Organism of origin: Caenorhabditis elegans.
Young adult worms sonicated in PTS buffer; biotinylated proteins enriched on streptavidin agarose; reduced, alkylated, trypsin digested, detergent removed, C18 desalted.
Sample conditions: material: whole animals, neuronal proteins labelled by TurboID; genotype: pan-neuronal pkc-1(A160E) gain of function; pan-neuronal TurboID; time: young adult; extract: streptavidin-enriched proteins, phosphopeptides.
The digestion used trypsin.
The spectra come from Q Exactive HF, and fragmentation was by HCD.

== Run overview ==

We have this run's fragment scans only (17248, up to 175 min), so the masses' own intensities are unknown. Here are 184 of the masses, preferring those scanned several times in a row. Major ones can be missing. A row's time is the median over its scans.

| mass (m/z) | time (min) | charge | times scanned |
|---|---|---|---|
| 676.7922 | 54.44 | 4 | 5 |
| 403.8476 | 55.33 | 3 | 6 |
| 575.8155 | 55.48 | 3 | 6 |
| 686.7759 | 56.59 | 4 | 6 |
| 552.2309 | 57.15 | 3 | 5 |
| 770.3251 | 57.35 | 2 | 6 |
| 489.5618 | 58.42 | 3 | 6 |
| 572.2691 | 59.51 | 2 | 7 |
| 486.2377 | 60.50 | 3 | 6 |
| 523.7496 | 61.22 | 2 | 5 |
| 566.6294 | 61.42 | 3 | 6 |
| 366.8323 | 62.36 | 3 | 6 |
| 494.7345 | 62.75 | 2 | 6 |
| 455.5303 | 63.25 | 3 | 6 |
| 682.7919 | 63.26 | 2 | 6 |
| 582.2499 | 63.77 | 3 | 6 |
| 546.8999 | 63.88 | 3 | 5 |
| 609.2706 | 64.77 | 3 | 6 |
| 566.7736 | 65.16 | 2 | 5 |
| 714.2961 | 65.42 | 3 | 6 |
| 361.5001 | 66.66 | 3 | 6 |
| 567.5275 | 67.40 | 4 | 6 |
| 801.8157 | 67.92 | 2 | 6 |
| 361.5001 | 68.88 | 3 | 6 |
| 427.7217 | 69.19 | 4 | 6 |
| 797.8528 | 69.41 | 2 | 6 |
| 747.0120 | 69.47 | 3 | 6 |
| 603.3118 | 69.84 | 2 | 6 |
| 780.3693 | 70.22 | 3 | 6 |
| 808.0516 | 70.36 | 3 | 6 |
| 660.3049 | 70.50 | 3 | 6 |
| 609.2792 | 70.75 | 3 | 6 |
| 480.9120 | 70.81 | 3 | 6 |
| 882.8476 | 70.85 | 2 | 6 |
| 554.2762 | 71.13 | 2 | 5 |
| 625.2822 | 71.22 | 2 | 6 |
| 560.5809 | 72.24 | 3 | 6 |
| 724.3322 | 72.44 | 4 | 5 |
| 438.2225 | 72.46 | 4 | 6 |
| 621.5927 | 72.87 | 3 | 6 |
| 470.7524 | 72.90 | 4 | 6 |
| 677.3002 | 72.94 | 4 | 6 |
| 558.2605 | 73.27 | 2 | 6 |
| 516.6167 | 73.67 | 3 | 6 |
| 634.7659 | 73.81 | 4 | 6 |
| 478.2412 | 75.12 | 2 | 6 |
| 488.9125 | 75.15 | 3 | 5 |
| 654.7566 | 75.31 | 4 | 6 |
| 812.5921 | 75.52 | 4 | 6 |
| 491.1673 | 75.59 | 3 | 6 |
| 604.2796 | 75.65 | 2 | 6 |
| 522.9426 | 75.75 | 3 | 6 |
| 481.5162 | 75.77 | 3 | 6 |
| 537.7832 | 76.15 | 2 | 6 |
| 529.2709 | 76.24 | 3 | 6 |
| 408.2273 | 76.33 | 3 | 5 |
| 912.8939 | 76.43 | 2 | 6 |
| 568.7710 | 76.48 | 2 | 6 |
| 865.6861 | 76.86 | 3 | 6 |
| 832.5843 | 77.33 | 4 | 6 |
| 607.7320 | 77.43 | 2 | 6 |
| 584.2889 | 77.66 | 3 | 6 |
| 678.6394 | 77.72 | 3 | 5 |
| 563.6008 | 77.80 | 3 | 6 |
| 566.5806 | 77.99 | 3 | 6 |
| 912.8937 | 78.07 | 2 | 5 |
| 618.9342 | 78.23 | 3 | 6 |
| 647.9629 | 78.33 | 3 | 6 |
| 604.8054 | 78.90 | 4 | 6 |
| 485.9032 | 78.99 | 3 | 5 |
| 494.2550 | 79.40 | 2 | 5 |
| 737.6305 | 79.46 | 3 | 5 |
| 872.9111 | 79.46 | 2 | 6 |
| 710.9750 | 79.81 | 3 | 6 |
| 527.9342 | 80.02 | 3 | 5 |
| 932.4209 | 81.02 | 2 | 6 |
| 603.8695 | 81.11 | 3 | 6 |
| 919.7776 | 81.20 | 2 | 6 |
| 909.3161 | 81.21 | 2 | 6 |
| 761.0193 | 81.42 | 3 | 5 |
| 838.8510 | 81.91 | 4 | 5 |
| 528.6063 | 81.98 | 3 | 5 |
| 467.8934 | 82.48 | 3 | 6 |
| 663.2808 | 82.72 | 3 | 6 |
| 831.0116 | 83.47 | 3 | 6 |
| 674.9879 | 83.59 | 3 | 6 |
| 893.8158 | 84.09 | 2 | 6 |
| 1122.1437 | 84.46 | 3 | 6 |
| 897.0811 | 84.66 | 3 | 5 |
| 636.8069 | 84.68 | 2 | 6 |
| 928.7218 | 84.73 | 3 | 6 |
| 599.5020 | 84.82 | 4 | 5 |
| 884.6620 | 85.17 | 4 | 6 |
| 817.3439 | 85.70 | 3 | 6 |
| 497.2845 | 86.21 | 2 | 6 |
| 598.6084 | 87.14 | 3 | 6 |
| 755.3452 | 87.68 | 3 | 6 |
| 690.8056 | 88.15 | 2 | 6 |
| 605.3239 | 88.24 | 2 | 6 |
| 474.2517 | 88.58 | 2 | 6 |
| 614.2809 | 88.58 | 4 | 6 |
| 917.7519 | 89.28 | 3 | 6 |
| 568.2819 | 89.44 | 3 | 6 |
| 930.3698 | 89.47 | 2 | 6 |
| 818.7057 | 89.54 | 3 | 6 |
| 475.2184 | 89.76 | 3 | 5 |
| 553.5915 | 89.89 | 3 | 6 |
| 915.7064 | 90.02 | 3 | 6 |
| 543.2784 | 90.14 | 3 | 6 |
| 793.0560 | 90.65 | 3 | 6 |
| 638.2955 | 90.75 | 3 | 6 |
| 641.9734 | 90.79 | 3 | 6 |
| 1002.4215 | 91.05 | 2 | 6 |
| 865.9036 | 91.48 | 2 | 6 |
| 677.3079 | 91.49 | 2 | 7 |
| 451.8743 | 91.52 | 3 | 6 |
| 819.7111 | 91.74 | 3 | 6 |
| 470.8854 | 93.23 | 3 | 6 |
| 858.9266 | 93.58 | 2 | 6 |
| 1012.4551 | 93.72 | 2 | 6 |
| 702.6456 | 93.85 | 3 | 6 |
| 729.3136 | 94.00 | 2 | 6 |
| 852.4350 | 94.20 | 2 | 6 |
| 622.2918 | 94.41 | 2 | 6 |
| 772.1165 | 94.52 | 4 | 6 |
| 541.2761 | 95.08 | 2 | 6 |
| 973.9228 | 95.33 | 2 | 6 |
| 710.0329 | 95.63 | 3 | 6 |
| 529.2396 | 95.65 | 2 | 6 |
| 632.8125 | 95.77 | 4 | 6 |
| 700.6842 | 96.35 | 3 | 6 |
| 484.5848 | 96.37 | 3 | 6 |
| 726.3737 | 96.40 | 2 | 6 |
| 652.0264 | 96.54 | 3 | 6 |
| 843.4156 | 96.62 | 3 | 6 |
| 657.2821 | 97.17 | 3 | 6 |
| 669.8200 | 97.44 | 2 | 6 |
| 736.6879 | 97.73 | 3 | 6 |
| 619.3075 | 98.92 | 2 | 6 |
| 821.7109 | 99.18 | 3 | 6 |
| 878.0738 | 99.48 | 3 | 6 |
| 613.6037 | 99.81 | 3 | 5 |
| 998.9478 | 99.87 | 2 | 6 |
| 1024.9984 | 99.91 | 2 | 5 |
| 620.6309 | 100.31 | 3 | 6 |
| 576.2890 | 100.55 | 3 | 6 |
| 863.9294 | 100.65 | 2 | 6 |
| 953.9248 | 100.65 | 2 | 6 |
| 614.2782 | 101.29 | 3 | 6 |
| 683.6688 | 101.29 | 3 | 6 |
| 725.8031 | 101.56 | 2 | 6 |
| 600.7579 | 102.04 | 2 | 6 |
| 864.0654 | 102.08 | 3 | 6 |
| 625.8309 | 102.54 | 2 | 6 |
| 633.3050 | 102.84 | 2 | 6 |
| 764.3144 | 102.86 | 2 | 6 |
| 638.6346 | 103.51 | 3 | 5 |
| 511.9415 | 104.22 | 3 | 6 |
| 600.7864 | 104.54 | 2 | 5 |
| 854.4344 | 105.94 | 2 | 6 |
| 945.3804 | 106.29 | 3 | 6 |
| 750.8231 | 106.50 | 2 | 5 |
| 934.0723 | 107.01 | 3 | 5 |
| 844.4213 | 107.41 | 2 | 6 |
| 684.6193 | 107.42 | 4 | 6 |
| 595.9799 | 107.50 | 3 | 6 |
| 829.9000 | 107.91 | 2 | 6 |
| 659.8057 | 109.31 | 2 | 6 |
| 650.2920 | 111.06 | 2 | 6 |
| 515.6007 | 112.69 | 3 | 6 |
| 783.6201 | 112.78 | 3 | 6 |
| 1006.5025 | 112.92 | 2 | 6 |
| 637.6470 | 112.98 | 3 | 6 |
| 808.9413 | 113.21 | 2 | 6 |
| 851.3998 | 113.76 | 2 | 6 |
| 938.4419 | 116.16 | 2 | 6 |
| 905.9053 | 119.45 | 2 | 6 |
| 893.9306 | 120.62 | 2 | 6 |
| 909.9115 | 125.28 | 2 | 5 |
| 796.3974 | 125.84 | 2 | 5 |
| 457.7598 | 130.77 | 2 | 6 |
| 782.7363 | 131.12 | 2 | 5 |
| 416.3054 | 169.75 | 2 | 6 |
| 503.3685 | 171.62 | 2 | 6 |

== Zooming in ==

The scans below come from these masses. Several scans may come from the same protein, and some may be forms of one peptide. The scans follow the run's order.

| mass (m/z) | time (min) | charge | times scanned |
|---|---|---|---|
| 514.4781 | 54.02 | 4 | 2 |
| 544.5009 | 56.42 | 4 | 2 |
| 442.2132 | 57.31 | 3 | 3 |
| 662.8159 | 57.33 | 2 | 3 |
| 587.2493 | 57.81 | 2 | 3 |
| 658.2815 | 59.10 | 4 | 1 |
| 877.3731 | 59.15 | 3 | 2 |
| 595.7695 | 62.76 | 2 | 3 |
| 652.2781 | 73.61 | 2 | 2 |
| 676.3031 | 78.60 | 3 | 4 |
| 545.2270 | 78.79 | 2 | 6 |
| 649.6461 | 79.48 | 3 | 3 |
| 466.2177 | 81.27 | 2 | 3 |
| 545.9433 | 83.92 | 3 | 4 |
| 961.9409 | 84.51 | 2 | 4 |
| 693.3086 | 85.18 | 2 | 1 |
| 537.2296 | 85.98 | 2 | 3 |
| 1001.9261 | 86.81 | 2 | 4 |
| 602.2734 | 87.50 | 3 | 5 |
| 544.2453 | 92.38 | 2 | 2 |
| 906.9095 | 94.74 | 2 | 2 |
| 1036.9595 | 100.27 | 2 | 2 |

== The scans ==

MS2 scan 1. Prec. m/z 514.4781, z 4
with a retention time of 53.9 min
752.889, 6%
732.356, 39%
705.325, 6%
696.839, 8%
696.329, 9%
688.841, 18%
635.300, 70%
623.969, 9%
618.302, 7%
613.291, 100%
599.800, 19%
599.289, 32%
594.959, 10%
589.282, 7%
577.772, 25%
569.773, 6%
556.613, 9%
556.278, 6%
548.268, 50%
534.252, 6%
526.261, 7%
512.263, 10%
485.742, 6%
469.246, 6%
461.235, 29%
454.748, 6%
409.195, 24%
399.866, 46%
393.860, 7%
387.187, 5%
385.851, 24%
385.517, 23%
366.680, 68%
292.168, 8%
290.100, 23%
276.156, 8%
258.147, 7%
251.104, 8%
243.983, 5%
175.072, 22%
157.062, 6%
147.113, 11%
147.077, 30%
Possible identities:
  SSDYKGGRPHS[+79.9663]APSSGQEK (confidence 98%)
Fragment matches: {"147.077": "a2", "147.113": "y1", "157.062": "b2-H2O", "175.072": "b2", "258.147": "y2-H2O", "276.156": "y2", "290.100": "b3", "292.168": "internal YK", "366.680": "y7^2", "387.187": "y3-NH3", "461.235": "y4", "534.252": "b10-H2O^2", "548.268": "y5", "577.772": "b11-H3PO4^2", "613.291": "b12-H3PO4^2", "635.300": "y6", "688.841": "y14-H3PO4^2", "705.325": "b14-H3PO4^2", "732.356": "y7", "752.889": "y15-H3PO4^2"}

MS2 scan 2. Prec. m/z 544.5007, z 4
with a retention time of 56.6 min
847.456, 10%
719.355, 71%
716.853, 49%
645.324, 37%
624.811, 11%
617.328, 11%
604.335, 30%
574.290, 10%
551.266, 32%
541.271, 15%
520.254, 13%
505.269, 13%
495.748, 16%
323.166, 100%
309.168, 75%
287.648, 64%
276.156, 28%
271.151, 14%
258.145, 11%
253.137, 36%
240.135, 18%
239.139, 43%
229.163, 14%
Possible identities:
  GGRPHS[+79.9663]APSSGQEKDGSALEK (confidence 99%)
Fragment matches: {"253.137": "b5^2", "258.145": "y2-H2O", "271.151": "b3", "276.156": "y2", "287.648": "b6-H3PO4^2", "323.166": "b7-H3PO4^2", "505.269": "b5", "551.266": "b12-H3PO4^2", "574.290": "b6-H3PO4", "604.335": "y6", "624.811": "y12^2", "645.324": "b7-H3PO4", "716.853": "y14^2", "719.355": "y7", "847.456": "y8"}

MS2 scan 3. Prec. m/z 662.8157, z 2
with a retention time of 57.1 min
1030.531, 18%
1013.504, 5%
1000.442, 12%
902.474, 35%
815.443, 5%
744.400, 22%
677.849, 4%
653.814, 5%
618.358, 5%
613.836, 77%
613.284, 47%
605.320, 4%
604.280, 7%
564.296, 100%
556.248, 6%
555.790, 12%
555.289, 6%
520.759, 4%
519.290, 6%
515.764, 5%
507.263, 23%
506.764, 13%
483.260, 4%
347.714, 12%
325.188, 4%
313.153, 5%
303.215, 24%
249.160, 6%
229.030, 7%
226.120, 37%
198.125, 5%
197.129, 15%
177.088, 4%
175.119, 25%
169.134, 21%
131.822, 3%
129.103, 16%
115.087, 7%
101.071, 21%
Possible identities:
  VPQSAGS[+79.9663]VSEKR (confidence 99%)
Fragment matches: {"101.071": "Imm-Q", "169.134": "a2", "175.119": "y1", "197.129": "b2", "198.125": "internal PQ-CO", "226.120": "internal PQ", "303.215": "y2", "313.153": "internal PQS", "325.188": "b3", "483.260": "b5", "515.764": "y10-H3PO4^2", "519.290": "y4", "556.248": "y10-NH3^2", "564.296": "y11-H3PO4^2", "604.280": "y11-H2O^2", "613.284": "y11^2", "618.358": "y5", "653.814": "parent-H2O^2", "744.400": "y7-H3PO4", "815.443": "y8-H3PO4", "902.474": "y9-H3PO4", "1000.442": "y9", "1030.531": "y10-H3PO4"}

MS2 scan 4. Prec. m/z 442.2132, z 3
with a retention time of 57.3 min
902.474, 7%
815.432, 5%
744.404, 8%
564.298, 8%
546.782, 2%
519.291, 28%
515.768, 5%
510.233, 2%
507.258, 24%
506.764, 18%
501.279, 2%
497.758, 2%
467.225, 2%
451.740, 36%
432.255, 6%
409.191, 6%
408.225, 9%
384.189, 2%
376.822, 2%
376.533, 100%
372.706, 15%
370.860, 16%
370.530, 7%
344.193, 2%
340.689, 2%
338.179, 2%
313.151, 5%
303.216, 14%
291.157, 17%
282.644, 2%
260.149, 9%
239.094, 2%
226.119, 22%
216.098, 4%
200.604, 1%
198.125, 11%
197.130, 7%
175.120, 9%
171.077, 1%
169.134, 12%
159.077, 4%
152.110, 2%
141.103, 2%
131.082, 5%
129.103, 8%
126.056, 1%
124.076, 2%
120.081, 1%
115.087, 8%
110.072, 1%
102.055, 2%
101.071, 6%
Same neutral mass as scan 3, in a different charge state and at about the same time. The peaks in common include scan 3's b2, y1, y2 and y4.
Possible identities:
  VPQSAGS[+79.9663]VSEKR (confidence 99%)
Fragment matches: {"101.071": "Imm-Q", "102.055": "Imm-E", "152.110": "y2^2", "169.134": "a2", "175.120": "y1", "197.130": "b2", "216.098": "internal SAG", "260.149": "y4^2", "303.216": "y2", "313.151": "internal PQS", "344.193": "y6-H3PO4^2", "372.706": "y7-H3PO4^2", "384.189": "internal PQSA", "408.225": "y8-H3PO4^2", "409.191": "y11^3", "432.255": "y3", "451.740": "y9-H3PO4^2", "501.279": "y4-H2O", "515.768": "y10-H3PO4^2", "519.291": "y4", "564.298": "y11-H3PO4^2", "744.404": "y7-H3PO4", "815.432": "y8-H3PO4", "902.474": "y9-H3PO4"}

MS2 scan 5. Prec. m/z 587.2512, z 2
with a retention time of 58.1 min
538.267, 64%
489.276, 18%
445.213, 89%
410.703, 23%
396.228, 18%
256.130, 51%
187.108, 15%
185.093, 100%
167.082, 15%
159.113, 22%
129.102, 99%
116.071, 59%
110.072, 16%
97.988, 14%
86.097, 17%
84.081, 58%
Possible identities:
  SVS[+79.9663]PPKSKS[+79.9663]P (confidence 50%)
  SVS[+79.9663]PPKS[+79.9663]KSP (confidence 15%)
Fragment matches for the leading candidate: {"84.081": "Imm-K-NH3", "116.071": "y1", "159.113": "a2", "185.093": "y2-H3PO4", "187.108": "b2", "256.130": "b3-H3PO4", "410.703": "y7^2", "445.213": "y8-H3PO4^2", "538.267": "parent-H3PO4^2"}

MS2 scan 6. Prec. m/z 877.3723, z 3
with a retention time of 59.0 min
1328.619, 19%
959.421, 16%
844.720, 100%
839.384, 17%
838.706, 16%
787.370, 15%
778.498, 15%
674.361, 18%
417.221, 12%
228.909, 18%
Possible identities:
  RSDVGANSGDGTSGGGS[+79.9663]DDAIKENQR (confidence 35%)
  RSDVGANSGDGTS[+79.9663]GGGSDDAIKENQR (confidence 15%)
  RSDVGANSGDGT[+79.9663]SGGGSDDAIKENQR (confidence 5%)
Fragment matches for the leading candidate: {"417.221": "y3", "674.361": "y5", "787.370": "b8", "844.720": "parent-H3PO4^3", "959.421": "b10", "1328.619": "y13-H3PO4"}

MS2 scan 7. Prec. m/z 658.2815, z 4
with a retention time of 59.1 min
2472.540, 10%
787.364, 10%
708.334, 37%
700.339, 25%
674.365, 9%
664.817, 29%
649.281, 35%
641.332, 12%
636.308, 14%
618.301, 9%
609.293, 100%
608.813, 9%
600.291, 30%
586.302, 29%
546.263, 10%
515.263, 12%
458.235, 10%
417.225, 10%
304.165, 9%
Possible identities:
  RSDVGANSGDGTSGGGS[+79.9663]DDAIKENQR (confidence 90%)
Fragment matches: {"417.225": "y3", "458.235": "b4", "515.263": "b5", "546.263": "y4", "586.302": "b6", "636.308": "y12-H3PO4^2", "664.817": "y13-H3PO4^2", "674.365": "y5", "700.339": "b7", "708.334": "y14-H3PO4^2", "787.364": "b8"}

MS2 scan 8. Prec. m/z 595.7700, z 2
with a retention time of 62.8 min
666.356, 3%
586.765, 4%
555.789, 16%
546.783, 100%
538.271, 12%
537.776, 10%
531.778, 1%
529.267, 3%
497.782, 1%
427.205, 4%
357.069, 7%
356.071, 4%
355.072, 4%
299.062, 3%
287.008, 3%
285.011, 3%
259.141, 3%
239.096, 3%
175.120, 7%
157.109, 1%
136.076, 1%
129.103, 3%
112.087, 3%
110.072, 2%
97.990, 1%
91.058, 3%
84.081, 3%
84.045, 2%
Possible identities:
  RSNS[+79.9663]FSGVTR (confidence 30%)
  RS[+79.9663]NSFSGVTR (confidence 25%)
Fragment matches for the leading candidate: {"112.087": "Imm-R-NH3", "157.109": "y1-H2O", "175.120": "y1", "259.141": "y2-NH3", "427.205": "b4-H3PO4", "546.783": "parent-H3PO4^2", "586.765": "parent-H2O^2", "666.356": "y6"}

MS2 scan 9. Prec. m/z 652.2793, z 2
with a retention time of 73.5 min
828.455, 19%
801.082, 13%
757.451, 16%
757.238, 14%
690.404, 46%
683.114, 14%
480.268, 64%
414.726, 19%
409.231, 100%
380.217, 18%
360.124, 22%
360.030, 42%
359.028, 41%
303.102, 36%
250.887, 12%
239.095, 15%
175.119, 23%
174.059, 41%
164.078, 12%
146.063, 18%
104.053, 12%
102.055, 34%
Possible identities:
  [+42.0106]-MEGSS[+79.9663]PIAPHR (confidence 98%)
Fragment matches: {"102.055": "Imm-E", "104.053": "Imm-M", "146.063": "a1", "174.059": "b1", "175.119": "y1", "303.102": "b2", "360.124": "b3", "380.217": "y7-H3PO4^2", "409.231": "y3", "480.268": "y4", "690.404": "y6"}

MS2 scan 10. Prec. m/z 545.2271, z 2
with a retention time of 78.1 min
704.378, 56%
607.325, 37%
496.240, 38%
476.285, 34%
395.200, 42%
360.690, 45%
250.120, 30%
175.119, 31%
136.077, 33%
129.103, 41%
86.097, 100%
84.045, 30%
Possible identities:
  M[+15.9949]AS[+79.9663]PMSTLR (confidence 85%)
  MAS[+79.9663]PM[+15.9949]STLR (confidence 10%)
Fragment matches for the leading candidate: {"86.097": "Imm-L/I", "175.119": "y1", "476.285": "y4", "496.240": "parent-H3PO4^2", "607.325": "y5", "704.378": "y6"}

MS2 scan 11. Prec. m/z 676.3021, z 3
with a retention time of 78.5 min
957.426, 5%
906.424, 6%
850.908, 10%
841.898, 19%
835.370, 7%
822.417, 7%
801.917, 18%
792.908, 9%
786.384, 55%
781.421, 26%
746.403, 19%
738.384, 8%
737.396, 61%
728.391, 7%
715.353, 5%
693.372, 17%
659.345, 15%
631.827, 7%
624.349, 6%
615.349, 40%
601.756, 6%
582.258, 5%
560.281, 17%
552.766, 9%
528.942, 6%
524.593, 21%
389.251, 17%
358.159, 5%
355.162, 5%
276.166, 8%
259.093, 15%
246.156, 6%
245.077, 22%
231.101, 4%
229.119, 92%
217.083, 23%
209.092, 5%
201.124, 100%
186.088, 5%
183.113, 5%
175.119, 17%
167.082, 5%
Possible identities:
  VEEPEQIRS[+79.9663]PS[+79.9663]PEITR (confidence 99%)
Fragment matches: {"175.119": "y1", "201.124": "a2", "229.119": "b2", "259.093": "internal EE", "276.166": "y2", "355.162": "internal PEQ", "358.159": "b3", "389.251": "y3", "552.766": "y9-H3PO4^2", "601.756": "y9^2", "615.349": "y5", "624.349": "internal PEQIR", "781.421": "y7-H3PO4", "786.384": "y13-H3PO4^2", "835.370": "y13^2", "850.908": "y14-H3PO4^2"}

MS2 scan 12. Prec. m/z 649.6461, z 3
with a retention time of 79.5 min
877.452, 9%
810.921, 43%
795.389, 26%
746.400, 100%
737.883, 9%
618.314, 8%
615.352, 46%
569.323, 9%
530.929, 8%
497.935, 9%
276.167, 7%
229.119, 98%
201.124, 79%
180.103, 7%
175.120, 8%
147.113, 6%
Against scan 11, this peptide measures about 79.97 Da lighter. Shared peaks include scan 11's b2, y1, y2 and y5. Moved by the same mass, divided by the ion's charge: that scan's y13^2 to 795.389.
Possible identities:
  VEEPEQIRSPS[+79.9663]PEITR (confidence 50%)
  VEEPEQIRS[+79.9663]PSPEITR (confidence 40%)
Fragment matches for the leading candidate: {"175.120": "y1", "201.124": "a2", "229.119": "b2", "276.167": "y2", "569.323": "y10-H3PO4^2", "615.352": "y5", "618.314": "y10^2", "746.400": "y13-H3PO4^2", "795.389": "y13^2", "810.921": "y14-H3PO4^2"}

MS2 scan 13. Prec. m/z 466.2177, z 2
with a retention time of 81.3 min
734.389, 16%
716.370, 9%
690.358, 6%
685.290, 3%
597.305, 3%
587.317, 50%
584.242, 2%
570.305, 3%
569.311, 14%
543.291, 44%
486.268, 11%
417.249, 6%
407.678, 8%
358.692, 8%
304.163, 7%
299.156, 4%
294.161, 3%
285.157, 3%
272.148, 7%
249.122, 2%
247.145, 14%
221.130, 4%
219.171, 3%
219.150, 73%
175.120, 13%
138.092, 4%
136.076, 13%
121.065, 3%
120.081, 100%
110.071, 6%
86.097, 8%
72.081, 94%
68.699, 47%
Possible identities:
  VFTS[+79.9663]LER (confidence 98%)
Fragment matches: {"72.081": "Imm-V", "86.097": "Imm-L/I", "120.081": "Imm-F", "175.120": "y1", "219.150": "a2", "221.130": "internal FT-CO", "247.145": "b2", "249.122": "internal FT", "294.161": "y5-H3PO4^2", "304.163": "y2", "407.678": "y6-H2O^2", "417.249": "y3", "486.268": "y4-H3PO4", "584.242": "y4", "587.317": "y5-H3PO4", "685.290": "y5", "734.389": "y6-H3PO4"}

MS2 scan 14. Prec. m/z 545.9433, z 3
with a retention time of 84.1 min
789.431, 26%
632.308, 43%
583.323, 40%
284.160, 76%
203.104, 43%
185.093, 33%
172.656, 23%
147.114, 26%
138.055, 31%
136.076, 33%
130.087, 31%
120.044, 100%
Possible identities:
  TTVAPPLS[+79.9663]PPRYEK (confidence 90%)
Fragment matches: {"130.087": "y1-NH3", "136.076": "Imm-Y", "147.114": "y1", "185.093": "b2-H2O", "203.104": "b2", "284.160": "b3-H2O", "583.323": "y10-H3PO4^2", "632.308": "y10^2", "789.431": "y6"}

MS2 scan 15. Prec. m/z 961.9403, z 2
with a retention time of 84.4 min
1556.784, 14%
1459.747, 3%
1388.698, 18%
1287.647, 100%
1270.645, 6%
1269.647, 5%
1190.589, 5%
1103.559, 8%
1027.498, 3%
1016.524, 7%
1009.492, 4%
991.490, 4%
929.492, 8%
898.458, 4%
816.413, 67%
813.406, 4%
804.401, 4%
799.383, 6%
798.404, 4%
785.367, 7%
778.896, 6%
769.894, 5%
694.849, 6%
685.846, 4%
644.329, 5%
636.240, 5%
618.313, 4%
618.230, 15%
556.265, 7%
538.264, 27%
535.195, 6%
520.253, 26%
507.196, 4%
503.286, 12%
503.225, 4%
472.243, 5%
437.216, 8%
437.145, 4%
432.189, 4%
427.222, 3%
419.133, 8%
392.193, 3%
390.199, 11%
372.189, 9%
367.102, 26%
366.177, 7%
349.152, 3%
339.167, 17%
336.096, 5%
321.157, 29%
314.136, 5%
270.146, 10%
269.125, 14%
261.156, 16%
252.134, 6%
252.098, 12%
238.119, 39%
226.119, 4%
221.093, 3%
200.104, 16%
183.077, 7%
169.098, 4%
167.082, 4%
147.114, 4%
Possible identities:
  AQS[+79.9663]PATPSSSLPTDIENK (confidence 99%)
Fragment matches: {"147.114": "y1", "169.098": "internal PA", "183.077": "b2-NH3", "200.104": "b2", "252.134": "internal PAT-H2O", "261.156": "y2", "269.125": "b3-H3PO4", "270.146": "internal PAT", "314.136": "internal PTD", "336.096": "internal S[+79.9663]PA", "366.177": "b4-H3PO4", "367.102": "b3", "372.189": "y3-H2O", "390.199": "y3", "427.222": "internal LPTD", "437.145": "internal S[+79.9663]PAT", "437.216": "b5-H3PO4", "472.243": "internal PSSSL", "503.286": "y4", "507.196": "a5", "535.195": "b5", "538.264": "b6-H3PO4", "556.265": "internal PTDIE", "618.230": "b6-H2O", "618.313": "y5", "636.240": "b6", "644.329": "y12^2", "685.846": "y13-H2O^2", "694.849": "y13^2", "769.894": "y15-H2O^2", "778.896": "y15^2", "798.404": "y7-H2O", "799.383": "y7-NH3", "813.406": "y16-H3PO4^2", "816.413": "y7", "929.492": "y8", "1009.492": "b11-H3PO4", "1016.524": "y9", "1103.559": "y10", "1190.589": "y11", "1269.647": "y12-H2O", "1270.645": "y12-H2O M+1", "1287.647": "y12", "1388.698": "y13", "1459.747": "y14", "1556.784": "y15"}

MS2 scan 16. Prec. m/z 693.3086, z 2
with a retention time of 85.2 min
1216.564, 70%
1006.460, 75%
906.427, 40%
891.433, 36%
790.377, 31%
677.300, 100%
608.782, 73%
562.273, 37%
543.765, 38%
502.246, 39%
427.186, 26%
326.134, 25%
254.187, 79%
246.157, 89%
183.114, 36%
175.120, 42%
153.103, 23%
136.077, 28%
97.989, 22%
Possible identities:
  VS[+79.9663]IDTIDSYHR (confidence 99%)
Fragment matches: {"136.077": "Imm-Y", "175.120": "y1", "562.273": "y4", "677.300": "y5", "790.377": "y6", "891.433": "y7", "1006.460": "y8"}

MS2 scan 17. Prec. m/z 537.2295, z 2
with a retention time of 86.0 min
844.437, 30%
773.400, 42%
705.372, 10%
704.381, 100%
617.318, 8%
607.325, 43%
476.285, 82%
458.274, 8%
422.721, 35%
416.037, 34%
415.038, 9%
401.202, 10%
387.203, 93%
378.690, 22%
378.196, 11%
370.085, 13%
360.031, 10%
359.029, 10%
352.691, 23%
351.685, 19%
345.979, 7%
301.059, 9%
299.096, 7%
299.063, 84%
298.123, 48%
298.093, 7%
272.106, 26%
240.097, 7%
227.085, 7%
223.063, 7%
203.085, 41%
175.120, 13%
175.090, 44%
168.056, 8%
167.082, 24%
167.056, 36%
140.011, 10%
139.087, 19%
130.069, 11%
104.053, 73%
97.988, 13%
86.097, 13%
Relative to scan 10, the neutral mass is about 16.00 Da lighter. Recurring here: scan 10's y1, y4, y5 and y6.
Possible identities:
  MAS[+79.9663]PMSTLR (confidence 99%)
Fragment matches: {"86.097": "Imm-L/I", "104.053": "Imm-M", "175.090": "a2", "175.120": "y1", "203.085": "b2", "272.106": "b3-H3PO4", "352.691": "y6^2", "370.085": "b3", "387.203": "y7-H3PO4^2", "422.721": "y8-H3PO4^2", "458.274": "y4-H2O", "476.285": "y4", "607.325": "y5", "704.381": "y6", "773.400": "y7-H3PO4", "844.437": "y8-H3PO4"}

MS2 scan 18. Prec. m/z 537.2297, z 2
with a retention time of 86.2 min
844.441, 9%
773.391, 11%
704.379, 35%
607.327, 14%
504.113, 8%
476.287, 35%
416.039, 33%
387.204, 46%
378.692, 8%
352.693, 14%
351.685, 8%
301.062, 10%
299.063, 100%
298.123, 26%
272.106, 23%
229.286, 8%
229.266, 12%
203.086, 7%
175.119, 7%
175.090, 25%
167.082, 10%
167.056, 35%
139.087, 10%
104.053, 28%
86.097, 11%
Same precursor as scan 17 and at about the same time. The peaks in common include that scan's b2, y1, y4, y5, y6 and y6^2.
Possible identities:
  MAS[+79.9663]PMSTLR (confidence 99%)
Fragment matches: {"86.097": "Imm-L/I", "104.053": "Imm-M", "175.090": "a2", "175.119": "y1", "203.086": "b2", "272.106": "b3-H3PO4", "352.693": "y6^2", "387.204": "y7-H3PO4^2", "476.287": "y4", "607.327": "y5", "704.379": "y6", "844.441": "y8-H3PO4"}

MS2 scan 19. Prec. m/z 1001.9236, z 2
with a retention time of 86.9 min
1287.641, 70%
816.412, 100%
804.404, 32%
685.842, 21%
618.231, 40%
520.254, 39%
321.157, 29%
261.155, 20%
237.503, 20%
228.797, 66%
Against scan 15, this peptide measures about 79.97 Da heavier. Shared peaks include scan 15's y2, y7 and y12.
Possible identities:
  AQS[+79.9663]PAT[+79.9663]PSSSLPTDIENK (confidence 60%)
Fragment matches: {"261.155": "y2", "618.231": "b6-H3PO4", "685.842": "y13-H3PO4^2", "816.412": "y7", "1287.641": "y12"}

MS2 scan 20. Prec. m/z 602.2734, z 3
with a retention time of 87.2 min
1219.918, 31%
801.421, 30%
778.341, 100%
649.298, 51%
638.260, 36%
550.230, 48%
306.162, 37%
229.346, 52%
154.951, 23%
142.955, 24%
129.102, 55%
Possible identities:
  RTS[+79.9663]NVFNKEVDEMR (confidence 60%)
  RT[+79.9663]SNVFNKEVDEMR (confidence 30%)
Fragment matches for the leading candidate: {"306.162": "y2", "550.230": "y4", "649.298": "y5", "778.341": "y6"}

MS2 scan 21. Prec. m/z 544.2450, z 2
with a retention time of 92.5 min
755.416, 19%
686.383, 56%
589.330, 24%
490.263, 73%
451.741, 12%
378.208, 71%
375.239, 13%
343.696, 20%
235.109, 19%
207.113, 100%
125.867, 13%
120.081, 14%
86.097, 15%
Possible identities:
  SFS[+79.9663]PVDSLR (confidence 99%)
Fragment matches: {"86.097": "Imm-L/I", "120.081": "Imm-F", "207.113": "a2", "235.109": "b2", "343.696": "y6^2", "375.239": "y3", "378.208": "y7-H3PO4^2", "451.741": "y8-H3PO4^2", "490.263": "y4", "589.330": "y5", "686.383": "y6", "755.416": "y7-H3PO4"}

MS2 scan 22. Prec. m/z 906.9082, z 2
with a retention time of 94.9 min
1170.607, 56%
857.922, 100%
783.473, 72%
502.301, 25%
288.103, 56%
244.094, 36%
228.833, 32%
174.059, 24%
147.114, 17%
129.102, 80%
Possible identities:
  [+42.0106]-MNEKEEEVS[+79.9663]LNQIK (confidence 90%)
Fragment matches: {"129.102": "y1-H2O", "147.114": "y1", "174.059": "b1", "244.094": "internal NE", "288.103": "b2", "502.301": "y4", "783.473": "y7-H3PO4", "857.922": "parent-H3PO4^2", "1170.607": "y10-H3PO4"}

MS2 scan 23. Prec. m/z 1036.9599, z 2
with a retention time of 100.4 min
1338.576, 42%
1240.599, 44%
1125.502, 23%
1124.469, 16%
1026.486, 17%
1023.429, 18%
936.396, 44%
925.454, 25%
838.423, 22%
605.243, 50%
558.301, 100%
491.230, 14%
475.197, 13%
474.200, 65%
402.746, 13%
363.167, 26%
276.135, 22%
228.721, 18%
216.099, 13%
Possible identities:
  QSFQMIDVTSPNS[+79.9663]PNTAR (confidence 90%)
Fragment matches: {"216.099": "b2", "276.135": "internal FQ", "363.167": "b3", "474.200": "b4-NH3", "491.230": "b4", "558.301": "y5", "605.243": "b5-NH3", "838.423": "y8-H3PO4", "925.454": "y9-H3PO4", "936.396": "y8", "1023.429": "y9", "1124.469": "y10", "1240.599": "y12-H3PO4", "1338.576": "y12"}

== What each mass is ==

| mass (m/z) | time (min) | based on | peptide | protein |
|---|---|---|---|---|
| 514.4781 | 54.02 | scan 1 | SSDYKGGRPHS[+79.9663]APSSGQEK | imph-1 |
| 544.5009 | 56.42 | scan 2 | GGRPHS[+79.9663]APSSGQEKDGSALEK | imph-1 |
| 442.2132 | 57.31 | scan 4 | VPQSAGS[+79.9663]VSEKR | deg-3 |
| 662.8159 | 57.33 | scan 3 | VPQSAGS[+79.9663]VSEKR | deg-3 |
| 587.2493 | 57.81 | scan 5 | SVS[+79.9663]PPKSKS[+79.9663]P (uncertain) | imph-1, if the peptide is right |
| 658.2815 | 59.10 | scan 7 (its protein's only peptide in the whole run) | RSDVGANSGDGTSGGGS[+79.9663]DDAIKENQR | cnt-2 (rests on one peptide) |
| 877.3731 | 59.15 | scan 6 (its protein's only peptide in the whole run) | RSDVGANSGDGTSGGGS[+79.9663]DDAIKENQR (only a guess) | cnt-2, if the peptide is right (rests on one peptide) |
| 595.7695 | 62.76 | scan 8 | RSNS[+79.9663]FSGVTR (only a guess) | C18B2.3, if the peptide is right |
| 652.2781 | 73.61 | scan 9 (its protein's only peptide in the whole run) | [+42.0106]-MEGSS[+79.9663]PIAPHR | C31H2.3 (rests on one peptide) |
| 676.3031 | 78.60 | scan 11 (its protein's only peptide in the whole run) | VEEPEQIRS[+79.9663]PS[+79.9663]PEITR | SET domain-containing protein (G5EDY1) (rests on one peptide) |
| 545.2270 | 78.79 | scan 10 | M[+15.9949]AS[+79.9663]PMSTLR (site uncertain) | deg-3 |
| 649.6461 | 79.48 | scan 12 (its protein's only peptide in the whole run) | VEEPEQIRSPS[+79.9663]PEITR (site uncertain) | SET domain-containing protein (G5EDY1) (rests on one peptide) |
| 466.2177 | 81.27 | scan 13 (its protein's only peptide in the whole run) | VFTS[+79.9663]LER | pig-1 (rests on one peptide) |
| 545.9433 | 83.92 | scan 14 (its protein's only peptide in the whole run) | TTVAPPLS[+79.9663]PPRYEK | mut-14 (rests on one peptide) |
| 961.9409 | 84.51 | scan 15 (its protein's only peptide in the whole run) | AQS[+79.9663]PATPSSSLPTDIENK | rnp-6 (rests on one peptide) |
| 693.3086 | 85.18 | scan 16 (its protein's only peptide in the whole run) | VS[+79.9663]IDTIDSYHR | Uncharacterized protein (A3FPJ7) (rests on one peptide) |
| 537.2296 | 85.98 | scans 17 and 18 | MAS[+79.9663]PMSTLR | deg-3 |
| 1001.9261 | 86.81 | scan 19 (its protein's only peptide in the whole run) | AQS[+79.9663]PAT[+79.9663]PSSSLPTDIENK (uncertain) | rnp-6, if the peptide is right (rests on one peptide) |
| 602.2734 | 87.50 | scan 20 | RTS[+79.9663]NVFNKEVDEMR (site uncertain) | deg-3 |
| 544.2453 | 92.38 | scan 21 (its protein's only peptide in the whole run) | SFS[+79.9663]PVDSLR | rsf-1 (rests on one peptide) |
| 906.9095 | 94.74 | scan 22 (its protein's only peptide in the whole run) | [+42.0106]-MNEKEEEVS[+79.9663]LNQIK | aat-2 (rests on one peptide) |
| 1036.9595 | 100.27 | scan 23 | QSFQMIDVTSPNS[+79.9663]PNTAR | deg-3 |

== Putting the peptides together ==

- Scans 1 and 2: 2 peptides of K Homology domain-containing protein (imph-1, K8FE02). These scans cover residues 800-825 of its 854 residues. Scan 5 may belong here too.
- Scans 3, 4, 10, 17, 18, 20 and 23: 4 peptides of Acetylcholine receptor subunit alpha-type deg-3 (deg-3, P54244). These scans cover residues 425-463 and 495-508 of its 564 residues.